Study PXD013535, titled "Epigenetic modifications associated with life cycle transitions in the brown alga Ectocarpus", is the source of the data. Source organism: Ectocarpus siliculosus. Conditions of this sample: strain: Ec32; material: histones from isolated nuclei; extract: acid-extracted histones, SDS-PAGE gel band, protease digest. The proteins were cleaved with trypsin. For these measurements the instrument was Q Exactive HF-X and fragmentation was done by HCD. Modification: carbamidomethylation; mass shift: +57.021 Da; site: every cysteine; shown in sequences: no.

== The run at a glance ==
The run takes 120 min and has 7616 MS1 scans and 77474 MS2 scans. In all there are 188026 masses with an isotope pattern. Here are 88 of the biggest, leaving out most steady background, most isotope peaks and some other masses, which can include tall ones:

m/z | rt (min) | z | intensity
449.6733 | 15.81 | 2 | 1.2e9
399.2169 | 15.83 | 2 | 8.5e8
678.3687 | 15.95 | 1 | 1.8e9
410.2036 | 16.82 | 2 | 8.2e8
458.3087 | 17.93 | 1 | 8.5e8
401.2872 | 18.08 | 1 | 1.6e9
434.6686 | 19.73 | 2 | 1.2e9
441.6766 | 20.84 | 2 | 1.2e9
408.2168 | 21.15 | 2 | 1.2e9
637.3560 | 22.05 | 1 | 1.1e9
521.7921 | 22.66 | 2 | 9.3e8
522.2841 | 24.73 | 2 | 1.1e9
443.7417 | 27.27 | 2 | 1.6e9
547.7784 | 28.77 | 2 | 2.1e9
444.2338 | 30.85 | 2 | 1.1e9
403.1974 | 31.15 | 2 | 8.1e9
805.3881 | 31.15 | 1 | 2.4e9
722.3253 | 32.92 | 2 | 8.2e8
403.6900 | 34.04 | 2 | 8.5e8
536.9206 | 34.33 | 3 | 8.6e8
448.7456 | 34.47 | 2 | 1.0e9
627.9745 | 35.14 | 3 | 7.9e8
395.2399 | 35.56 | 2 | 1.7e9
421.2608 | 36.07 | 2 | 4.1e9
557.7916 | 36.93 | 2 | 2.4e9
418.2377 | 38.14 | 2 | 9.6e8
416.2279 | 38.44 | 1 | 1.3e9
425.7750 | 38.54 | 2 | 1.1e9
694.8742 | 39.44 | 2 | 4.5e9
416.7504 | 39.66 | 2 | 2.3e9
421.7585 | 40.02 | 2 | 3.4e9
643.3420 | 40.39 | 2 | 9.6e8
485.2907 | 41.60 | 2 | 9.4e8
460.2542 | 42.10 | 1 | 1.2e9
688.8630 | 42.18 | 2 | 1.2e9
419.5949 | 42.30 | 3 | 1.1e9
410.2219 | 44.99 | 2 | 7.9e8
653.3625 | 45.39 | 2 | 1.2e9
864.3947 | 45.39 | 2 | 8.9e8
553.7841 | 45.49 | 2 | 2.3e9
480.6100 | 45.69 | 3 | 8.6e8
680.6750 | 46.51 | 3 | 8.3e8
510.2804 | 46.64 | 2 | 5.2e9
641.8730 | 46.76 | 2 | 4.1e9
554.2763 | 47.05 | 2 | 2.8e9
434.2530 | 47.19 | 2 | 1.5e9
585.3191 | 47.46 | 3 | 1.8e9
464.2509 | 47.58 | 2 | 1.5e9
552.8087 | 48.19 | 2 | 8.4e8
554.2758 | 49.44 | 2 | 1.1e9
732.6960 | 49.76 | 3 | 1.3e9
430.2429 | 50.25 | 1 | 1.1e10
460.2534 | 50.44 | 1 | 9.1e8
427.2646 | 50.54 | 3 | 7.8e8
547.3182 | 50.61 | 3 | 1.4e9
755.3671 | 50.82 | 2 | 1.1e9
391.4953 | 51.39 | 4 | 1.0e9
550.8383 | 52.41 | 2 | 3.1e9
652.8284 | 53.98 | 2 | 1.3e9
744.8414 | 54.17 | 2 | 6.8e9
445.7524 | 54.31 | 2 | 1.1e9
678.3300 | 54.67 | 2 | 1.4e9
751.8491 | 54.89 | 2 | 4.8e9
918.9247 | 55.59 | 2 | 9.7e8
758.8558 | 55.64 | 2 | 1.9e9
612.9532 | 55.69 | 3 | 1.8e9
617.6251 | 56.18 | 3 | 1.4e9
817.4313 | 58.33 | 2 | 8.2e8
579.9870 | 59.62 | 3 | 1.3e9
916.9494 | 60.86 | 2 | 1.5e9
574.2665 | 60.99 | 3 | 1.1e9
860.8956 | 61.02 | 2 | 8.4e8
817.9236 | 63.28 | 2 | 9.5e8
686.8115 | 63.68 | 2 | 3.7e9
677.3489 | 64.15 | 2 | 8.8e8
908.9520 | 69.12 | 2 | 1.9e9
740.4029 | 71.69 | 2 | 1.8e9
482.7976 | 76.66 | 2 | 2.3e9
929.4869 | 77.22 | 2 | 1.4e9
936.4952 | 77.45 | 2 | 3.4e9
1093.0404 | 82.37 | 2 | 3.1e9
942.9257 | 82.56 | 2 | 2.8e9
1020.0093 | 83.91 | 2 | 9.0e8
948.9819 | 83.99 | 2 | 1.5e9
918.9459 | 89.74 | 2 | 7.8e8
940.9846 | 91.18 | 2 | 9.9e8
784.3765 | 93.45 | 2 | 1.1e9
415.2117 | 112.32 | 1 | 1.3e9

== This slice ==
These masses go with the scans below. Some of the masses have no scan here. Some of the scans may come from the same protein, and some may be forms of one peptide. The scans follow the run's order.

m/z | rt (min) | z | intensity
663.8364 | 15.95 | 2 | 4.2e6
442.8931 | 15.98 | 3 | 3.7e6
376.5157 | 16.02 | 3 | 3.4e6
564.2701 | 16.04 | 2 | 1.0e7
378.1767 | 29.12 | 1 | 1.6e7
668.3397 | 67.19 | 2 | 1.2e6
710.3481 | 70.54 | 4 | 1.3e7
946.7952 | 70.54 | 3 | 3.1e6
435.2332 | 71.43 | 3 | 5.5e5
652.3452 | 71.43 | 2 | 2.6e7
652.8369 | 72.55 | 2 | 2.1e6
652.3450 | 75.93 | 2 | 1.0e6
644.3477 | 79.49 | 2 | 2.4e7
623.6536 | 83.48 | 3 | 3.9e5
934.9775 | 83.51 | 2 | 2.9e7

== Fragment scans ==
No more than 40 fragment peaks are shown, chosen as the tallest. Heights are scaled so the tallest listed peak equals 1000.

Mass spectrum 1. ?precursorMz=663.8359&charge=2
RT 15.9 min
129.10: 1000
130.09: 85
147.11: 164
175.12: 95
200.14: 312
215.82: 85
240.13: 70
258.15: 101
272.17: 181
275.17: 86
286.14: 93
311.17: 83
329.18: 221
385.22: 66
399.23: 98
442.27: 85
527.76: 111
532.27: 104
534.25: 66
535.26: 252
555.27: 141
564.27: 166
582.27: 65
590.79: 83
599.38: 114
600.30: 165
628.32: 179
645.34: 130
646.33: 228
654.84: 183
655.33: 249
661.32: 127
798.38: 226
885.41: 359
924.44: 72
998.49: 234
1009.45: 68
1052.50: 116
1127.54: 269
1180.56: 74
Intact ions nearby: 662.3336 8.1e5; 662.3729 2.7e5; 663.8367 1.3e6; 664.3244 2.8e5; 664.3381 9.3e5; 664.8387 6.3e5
ID: AKELSHEEQQK
Confidence: 0.99
Protein: RNA-binding protein, putative (Esi_0208_0011, D7FQT7)
Matched peaks: 147.11 -> y1; 275.17 -> y2; 532.27 -> y4; 661.32 -> y5; 798.38 -> y6; 885.41 -> y7; 998.49 -> y8; 1127.54 -> y9; 564.27 -> y9++; 628.32 -> y10++; 200.14 -> b2; 329.18 -> b3; 442.27 -> b4; 924.44 -> b8; 1052.50 -> b9; 1180.56 -> b10; 590.79 -> b10++; 129.10 -> y1-H2O; 130.09 -> y1-NH3; 258.15 -> y2-NH3; 385.22 -> y3-H2O; 555.27 -> y9-H2O++; 311.17 -> b3-H2O; 582.27 -> b10-NH3++; 654.84 -> precursor-H2O++; 655.33 -> precursor-H2O++ isotope

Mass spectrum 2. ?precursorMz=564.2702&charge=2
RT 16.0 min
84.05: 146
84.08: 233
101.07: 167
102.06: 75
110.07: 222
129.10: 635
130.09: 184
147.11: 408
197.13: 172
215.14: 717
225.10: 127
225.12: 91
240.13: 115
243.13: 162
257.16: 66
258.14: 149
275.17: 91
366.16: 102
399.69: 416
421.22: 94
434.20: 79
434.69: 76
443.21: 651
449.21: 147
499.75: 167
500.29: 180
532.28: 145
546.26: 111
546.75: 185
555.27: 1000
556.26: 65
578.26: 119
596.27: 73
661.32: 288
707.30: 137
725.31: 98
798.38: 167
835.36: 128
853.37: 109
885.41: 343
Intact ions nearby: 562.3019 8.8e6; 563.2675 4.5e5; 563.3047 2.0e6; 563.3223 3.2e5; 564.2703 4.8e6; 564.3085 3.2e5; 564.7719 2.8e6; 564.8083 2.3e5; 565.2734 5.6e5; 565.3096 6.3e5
Against scan 1, this peptide measures about 199.13 Da lighter. The peaks in common include that scan's y1, y2, y4, y5, y6 and y7. Moved by the same mass: scan 1's b4 to 243.13 (b2 here), b8 to 725.31 (b6 here), b9 to 853.37 (b7 here).
ID: ELSHEEQQK
Confidence: 0.99
Protein: RNA-binding protein, putative (Esi_0208_0011, D7FQT7)
Matched peaks: 147.11 -> y1; 275.17 -> y2; 532.28 -> y4; 661.32 -> y5; 798.38 -> y6; 399.69 -> y6++; 885.41 -> y7; 443.21 -> y7++; 499.75 -> y8++; 243.13 -> b2; 596.27 -> b5; 725.31 -> b6; 853.37 -> b7; 129.10 -> y1-H2O; 130.09 -> y1-NH3; 257.16 -> y2-H2O; 258.14 -> y2-NH3; 434.20 -> y7-H2O++; 434.69 -> y7-NH3++; 225.12 -> b2-H2O; 449.21 -> b4-H2O; 578.26 -> b5-H2O; 707.30 -> b6-H2O; 835.36 -> b7-H2O; 102.06 -> a1; 215.14 -> a2; 555.27 -> precursor-H2O++; 225.10 -> internal-SH; 84.05 -> Imm-E-H2O; 84.08 -> Imm-K-NH3; 101.07 -> Imm-Q; 110.07 -> Imm-H

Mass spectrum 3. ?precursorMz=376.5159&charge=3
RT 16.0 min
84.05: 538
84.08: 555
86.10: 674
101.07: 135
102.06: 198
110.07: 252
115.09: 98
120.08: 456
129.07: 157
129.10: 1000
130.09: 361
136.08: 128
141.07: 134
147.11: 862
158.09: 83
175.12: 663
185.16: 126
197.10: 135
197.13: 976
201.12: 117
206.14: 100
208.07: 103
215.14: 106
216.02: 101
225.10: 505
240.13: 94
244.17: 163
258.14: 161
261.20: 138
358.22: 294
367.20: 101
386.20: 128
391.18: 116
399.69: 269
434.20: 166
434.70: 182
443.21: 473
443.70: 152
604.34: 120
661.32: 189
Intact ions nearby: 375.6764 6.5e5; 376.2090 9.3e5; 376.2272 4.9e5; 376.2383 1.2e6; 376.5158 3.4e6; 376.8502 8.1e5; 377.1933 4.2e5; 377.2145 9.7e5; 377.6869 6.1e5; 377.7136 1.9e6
The same neutral mass as scan 2, in a different charge state and at about the same time. The peaks in common include that scan's y1, y5, y6++ and y7++.
ID: ELSHEEQQK
Confidence: 0.99
Protein: RNA-binding protein, putative (Esi_0208_0011, D7FQT7)
Matched peaks: 147.11 -> y1; 661.32 -> y5; 399.69 -> y6++; 443.21 -> y7++; 129.10 -> y1-H2O; 130.09 -> y1-NH3; 258.14 -> y2-NH3; 386.20 -> y3-NH3; 391.18 -> y6-NH3++; 434.20 -> y7-H2O++; 434.70 -> y7-NH3++; 102.06 -> a1; 215.14 -> a2; 84.05 -> Imm-E-H2O; 84.08 -> Imm-K-NH3; 86.10 -> Imm-L/I; 101.07 -> Imm-Q; 110.07 -> Imm-H

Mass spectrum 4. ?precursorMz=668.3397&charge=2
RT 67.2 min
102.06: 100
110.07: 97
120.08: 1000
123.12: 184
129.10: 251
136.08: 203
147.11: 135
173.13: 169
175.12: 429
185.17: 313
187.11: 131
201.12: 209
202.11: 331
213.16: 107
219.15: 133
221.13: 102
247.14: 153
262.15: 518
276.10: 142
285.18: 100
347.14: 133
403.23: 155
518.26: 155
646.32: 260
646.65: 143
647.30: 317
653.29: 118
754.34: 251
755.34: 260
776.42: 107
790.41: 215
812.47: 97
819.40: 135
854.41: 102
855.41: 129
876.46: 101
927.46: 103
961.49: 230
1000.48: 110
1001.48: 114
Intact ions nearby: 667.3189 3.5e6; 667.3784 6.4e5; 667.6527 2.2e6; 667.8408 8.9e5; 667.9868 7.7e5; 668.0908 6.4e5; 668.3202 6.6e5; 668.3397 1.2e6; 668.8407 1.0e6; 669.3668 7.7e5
ID: W(diox)GALNDVILM(ox)R
Confidence: 0.40
Protein: RNA-binding protein, putative (Esi_0208_0011, D7FQT7), if the peptide is right
Matched peaks: 175.12 -> y1; 876.46 -> y7; 276.10 -> b2; 347.14 -> b3; 812.47 -> y7-CH4SO

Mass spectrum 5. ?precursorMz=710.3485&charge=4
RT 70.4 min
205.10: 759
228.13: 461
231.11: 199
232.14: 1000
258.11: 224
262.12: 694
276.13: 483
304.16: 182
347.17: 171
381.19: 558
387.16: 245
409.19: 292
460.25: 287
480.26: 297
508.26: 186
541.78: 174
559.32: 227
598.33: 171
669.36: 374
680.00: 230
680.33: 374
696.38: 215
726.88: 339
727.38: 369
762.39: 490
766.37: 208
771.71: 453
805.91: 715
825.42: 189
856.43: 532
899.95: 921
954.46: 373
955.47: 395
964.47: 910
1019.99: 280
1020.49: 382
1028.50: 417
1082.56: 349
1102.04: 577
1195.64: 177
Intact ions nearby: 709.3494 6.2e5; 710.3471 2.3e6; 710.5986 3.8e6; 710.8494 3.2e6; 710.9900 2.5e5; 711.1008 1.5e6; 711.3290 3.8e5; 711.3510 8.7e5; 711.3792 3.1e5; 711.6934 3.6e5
ID: GFGFVQFQESTSADAALKEEHVIDGR
Confidence: 0.99
Protein: RNA-binding protein, putative (Esi_0208_0011, D7FQT7)
Matched peaks: 232.14 -> y2; 347.17 -> y3; 460.25 -> y4; 559.32 -> y5; 696.38 -> y6; 825.42 -> y7; 954.46 -> y8; 1082.56 -> y9; 541.78 -> y9++; 1195.64 -> y10; 598.33 -> y10++; 669.36 -> y12++; 726.88 -> y13++; 762.39 -> y14++; 805.91 -> y15++; 856.43 -> y16++; 899.95 -> y17++; 964.47 -> y18++; 1028.50 -> y19++; 1102.04 -> y20++; 205.10 -> b2; 262.12 -> b3; 409.19 -> b4; 508.26 -> b5; 955.47 -> y18-H2O++; 1019.99 -> y19-NH3++; 381.19 -> a4; 480.26 -> a5; 228.13 -> internal-VQ; 258.11 -> internal-QE; 276.13 -> internal-QF; 304.16 -> internal-GFV; 727.38 -> y13++ isotope; 1020.49 -> y19-NH3++ isotope

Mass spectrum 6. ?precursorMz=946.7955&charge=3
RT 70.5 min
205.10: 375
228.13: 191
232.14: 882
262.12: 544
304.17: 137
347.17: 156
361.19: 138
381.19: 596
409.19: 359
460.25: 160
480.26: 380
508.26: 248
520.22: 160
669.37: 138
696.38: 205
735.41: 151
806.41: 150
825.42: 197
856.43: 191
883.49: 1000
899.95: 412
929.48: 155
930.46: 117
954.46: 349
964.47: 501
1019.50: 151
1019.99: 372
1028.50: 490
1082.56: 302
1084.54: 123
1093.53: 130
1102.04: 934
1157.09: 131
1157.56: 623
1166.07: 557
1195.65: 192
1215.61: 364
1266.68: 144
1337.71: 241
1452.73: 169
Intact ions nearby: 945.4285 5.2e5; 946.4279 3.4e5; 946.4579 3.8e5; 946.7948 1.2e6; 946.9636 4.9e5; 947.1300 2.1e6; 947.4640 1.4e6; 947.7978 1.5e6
Same neutral mass as scan 5, in a different charge state and at about the same time. Shared peaks include scan 5's y9, y10, y12++, y16++, y17++, y18++, y19++ and y20++.
ID: GFGFVQFQESTSADAALKEEHVIDGR
Confidence: 0.99
Protein: RNA-binding protein, putative (Esi_0208_0011, D7FQT7)
Matched peaks: 232.14 -> y2; 347.17 -> y3; 460.25 -> y4; 696.38 -> y6; 825.42 -> y7; 954.46 -> y8; 1082.56 -> y9; 1195.65 -> y10; 1266.68 -> y11; 1337.71 -> y12; 669.37 -> y12++; 1452.73 -> y13; 856.43 -> y16++; 899.95 -> y17++; 964.47 -> y18++; 1028.50 -> y19++; 1102.04 -> y20++; 1166.07 -> y21++; 1215.61 -> y22++; 205.10 -> b2; 262.12 -> b3; 409.19 -> b4; 508.26 -> b5; 1019.50 -> y19-H2O++; 1019.99 -> y19-NH3++; 1093.53 -> y20-NH3++; 1157.56 -> y21-NH3++; 381.19 -> a4; 480.26 -> a5; 228.13 -> internal-VQ; 304.17 -> internal-GFV

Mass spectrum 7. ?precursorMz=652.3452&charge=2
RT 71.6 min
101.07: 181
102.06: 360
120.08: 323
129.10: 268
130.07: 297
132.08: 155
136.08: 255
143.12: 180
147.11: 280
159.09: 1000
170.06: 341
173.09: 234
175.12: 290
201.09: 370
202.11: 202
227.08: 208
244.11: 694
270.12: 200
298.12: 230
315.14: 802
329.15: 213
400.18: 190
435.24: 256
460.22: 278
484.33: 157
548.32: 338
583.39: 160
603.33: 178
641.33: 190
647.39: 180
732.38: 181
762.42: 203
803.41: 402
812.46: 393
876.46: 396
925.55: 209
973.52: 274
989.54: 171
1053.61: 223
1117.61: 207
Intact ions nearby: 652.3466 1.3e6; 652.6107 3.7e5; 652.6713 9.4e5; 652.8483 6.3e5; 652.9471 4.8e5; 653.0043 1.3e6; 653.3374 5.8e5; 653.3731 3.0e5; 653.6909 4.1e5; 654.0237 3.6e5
ID: WGALNDVILM(ox)R
Confidence: 0.99
Protein: RNA-binding protein, putative (Esi_0208_0011, D7FQT7)
Matched peaks: 175.12 -> y1; 435.24 -> y3; 548.32 -> y4; 647.39 -> y5; 762.42 -> y6; 876.46 -> y7; 989.54 -> y8; 1117.61 -> y10; 244.11 -> b2; 315.14 -> b3; 484.33 -> y4-CH4SO; 583.39 -> y5-CH4SO; 812.46 -> y7-CH4SO; 925.55 -> y8-CH4SO; 1053.61 -> y10-CH4SO; 159.09 -> Imm-W
Apparently also in the isolation window: AEQAVAAAEAAGIAEVEEVK/3 at m/z 652.67, with 147.11 -> y1; 201.09 -> b2; 329.15 -> b3; 400.18 -> b4; 603.33 -> y5; 641.33 -> b7; 732.38 -> y6; 803.41 -> y7; 973.52 -> y9

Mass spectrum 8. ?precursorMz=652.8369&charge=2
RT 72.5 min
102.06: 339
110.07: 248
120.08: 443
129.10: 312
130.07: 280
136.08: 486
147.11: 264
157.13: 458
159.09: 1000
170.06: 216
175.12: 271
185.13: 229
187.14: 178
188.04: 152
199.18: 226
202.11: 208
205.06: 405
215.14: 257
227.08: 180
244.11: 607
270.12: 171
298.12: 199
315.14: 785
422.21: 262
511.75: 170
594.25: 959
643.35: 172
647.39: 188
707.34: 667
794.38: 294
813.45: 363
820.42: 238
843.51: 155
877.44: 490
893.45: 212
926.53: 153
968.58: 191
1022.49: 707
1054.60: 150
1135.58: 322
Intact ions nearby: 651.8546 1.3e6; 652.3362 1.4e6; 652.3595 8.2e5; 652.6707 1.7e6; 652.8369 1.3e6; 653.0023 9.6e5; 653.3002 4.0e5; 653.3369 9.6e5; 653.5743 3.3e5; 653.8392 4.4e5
Compared with scan 7, this peptide measures about 0.98 Da heavier. Shared peaks include that scan's b2, b3, y1 and y5. Moved by the same mass: scan 7's y7 to 877.44.
ID: WGALN(deam)DVILM(ox)R
Confidence: 0.95
Protein: RNA-binding protein, putative (Esi_0208_0011, D7FQT7)
Matched peaks: 175.12 -> y1; 647.39 -> y5; 877.44 -> y7; 244.11 -> b2; 315.14 -> b3; 813.45 -> y7-CH4SO; 926.53 -> y8-CH4SO; 1054.60 -> y10-CH4SO; 159.09 -> Imm-W

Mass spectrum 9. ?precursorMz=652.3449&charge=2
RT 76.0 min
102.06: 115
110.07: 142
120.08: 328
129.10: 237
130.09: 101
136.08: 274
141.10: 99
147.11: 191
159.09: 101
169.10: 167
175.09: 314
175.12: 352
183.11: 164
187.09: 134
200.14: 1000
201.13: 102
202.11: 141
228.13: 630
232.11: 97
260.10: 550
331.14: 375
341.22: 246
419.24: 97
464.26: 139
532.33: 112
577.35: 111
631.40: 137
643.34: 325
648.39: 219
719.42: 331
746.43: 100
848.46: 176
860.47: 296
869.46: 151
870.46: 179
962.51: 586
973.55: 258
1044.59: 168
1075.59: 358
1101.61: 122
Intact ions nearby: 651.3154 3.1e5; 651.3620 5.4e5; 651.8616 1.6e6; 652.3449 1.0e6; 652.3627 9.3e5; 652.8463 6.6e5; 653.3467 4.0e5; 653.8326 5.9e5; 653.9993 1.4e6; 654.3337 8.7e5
ID: W(ox)GALNDVILMR
Confidence: 0.90
Protein: RNA-binding protein, putative (Esi_0208_0011, D7FQT7)
Matched peaks: 175.12 -> y1; 419.24 -> y3; 532.33 -> y4; 631.40 -> y5; 746.43 -> y6; 860.47 -> y7; 973.55 -> y8; 1044.59 -> y9; 1101.61 -> y10; 260.10 -> b2; 331.14 -> b3; 175.09 -> a1; 232.11 -> a2; 643.34 -> precursor-H2O++; 159.09 -> Imm-W

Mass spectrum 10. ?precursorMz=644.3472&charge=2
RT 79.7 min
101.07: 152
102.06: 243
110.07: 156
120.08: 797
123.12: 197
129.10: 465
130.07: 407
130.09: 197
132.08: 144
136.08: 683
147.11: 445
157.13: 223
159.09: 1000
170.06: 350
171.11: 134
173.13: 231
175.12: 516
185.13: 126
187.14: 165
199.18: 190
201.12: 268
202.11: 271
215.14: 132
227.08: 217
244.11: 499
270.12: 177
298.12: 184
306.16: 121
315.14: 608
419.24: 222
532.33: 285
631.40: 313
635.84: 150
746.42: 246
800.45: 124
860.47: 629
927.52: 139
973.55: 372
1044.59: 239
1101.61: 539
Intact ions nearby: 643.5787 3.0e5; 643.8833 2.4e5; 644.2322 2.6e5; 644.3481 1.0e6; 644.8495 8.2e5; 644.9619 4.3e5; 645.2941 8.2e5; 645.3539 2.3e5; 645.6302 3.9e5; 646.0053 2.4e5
Against scan 9, this peptide measures about 16.00 Da lighter. The peaks in common include scan 9's y3, y4, y5, y6, y7, y8, y9 and y10. Moved by the same mass: that scan's b2 to 244.11, b3 to 315.14.
ID: WGALNDVILMR
Confidence: 0.99
Protein: RNA-binding protein, putative (Esi_0208_0011, D7FQT7)
Matched peaks: 175.12 -> y1; 306.16 -> y2; 419.24 -> y3; 532.33 -> y4; 631.40 -> y5; 746.42 -> y6; 860.47 -> y7; 973.55 -> y8; 1044.59 -> y9; 1101.61 -> y10; 244.11 -> b2; 315.14 -> b3; 635.84 -> precursor-NH3++; 157.13 -> internal-AL-CO; 185.13 -> internal-AL; 159.09 -> Imm-W

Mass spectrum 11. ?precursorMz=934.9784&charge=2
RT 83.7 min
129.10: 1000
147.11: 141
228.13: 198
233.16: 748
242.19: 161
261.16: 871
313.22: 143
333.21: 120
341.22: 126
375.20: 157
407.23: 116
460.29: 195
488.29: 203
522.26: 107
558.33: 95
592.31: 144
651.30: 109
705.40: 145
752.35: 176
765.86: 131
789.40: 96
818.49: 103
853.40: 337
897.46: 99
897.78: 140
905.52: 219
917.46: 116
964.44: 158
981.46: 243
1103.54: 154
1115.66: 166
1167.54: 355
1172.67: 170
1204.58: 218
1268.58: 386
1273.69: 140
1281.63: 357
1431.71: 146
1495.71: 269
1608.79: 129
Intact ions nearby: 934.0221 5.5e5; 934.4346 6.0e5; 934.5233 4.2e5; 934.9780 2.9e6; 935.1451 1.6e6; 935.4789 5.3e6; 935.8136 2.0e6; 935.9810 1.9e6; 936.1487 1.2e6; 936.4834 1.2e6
ID: IFLGGLTWQTTEDM(ox)LK
Confidence: 0.99
Protein: RNA-binding protein, putative (Esi_0208_0011, D7FQT7)
Matched peaks: 147.11 -> y1; 407.23 -> y3; 522.26 -> y4; 651.30 -> y5; 752.35 -> y6; 853.40 -> y7; 981.46 -> y8; 1167.54 -> y9; 1268.58 -> y10; 1495.71 -> y13; 1608.79 -> y14; 261.16 -> b2; 488.29 -> b5; 129.10 -> y1-H2O; 242.19 -> y2-H2O; 789.40 -> y7-CH4SO; 917.46 -> y8-CH4SO; 964.44 -> y8-NH3; 1103.54 -> y9-CH4SO; 1204.58 -> y10-CH4SO; 1431.71 -> y13-CH4SO; 233.16 -> a2; 460.29 -> a5; 228.13 -> internal-LGG; 341.22 -> internal-LGGL; 375.20 -> internal-FLGG

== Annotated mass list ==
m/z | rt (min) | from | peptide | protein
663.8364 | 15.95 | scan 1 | AKELSHEEQQK | RNA-binding protein, putative (D7FQT7)
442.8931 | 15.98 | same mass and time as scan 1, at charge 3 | AKELSHEEQQK | RNA-binding protein, putative (D7FQT7)
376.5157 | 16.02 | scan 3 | ELSHEEQQK | RNA-binding protein, putative (D7FQT7)
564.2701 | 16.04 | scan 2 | ELSHEEQQK | RNA-binding protein, putative (D7FQT7)
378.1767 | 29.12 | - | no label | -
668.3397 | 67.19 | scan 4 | W(diox)GALNDVILM(ox)R (only a guess) | RNA-binding protein, putative (D7FQT7), if the peptide is right
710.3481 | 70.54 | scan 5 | GFGFVQFQESTSADAALKEEHVIDGR | RNA-binding protein, putative (D7FQT7)
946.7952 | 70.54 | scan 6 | GFGFVQFQESTSADAALKEEHVIDGR | RNA-binding protein, putative (D7FQT7)
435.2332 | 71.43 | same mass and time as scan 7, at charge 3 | WGALNDVILM(ox)R | RNA-binding protein, putative (D7FQT7)
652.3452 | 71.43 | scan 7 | WGALNDVILM(ox)R | RNA-binding protein, putative (D7FQT7)
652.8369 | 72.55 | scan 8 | WGALN(deam)DVILM(ox)R | RNA-binding protein, putative (D7FQT7)
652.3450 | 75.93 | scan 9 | W(ox)GALNDVILMR | RNA-binding protein, putative (D7FQT7)
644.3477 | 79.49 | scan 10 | WGALNDVILMR | RNA-binding protein, putative (D7FQT7)
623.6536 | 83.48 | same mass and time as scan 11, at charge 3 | IFLGGLTWQTTEDM(ox)LK | RNA-binding protein, putative (D7FQT7)
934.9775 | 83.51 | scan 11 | IFLGGLTWQTTEDM(ox)LK | RNA-binding protein, putative (D7FQT7)

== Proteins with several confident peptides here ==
- Scans 1, 2, 3, 5, 6, 7, 8, 9, 10 and 11: 5 peptides of RNA-binding protein, putative (Esi_0208_0011, D7FQT7). These scans cover residues 46-56, 63-78, 84-94 and 103-128 of its 462 residues. Scan 4 may belong here too.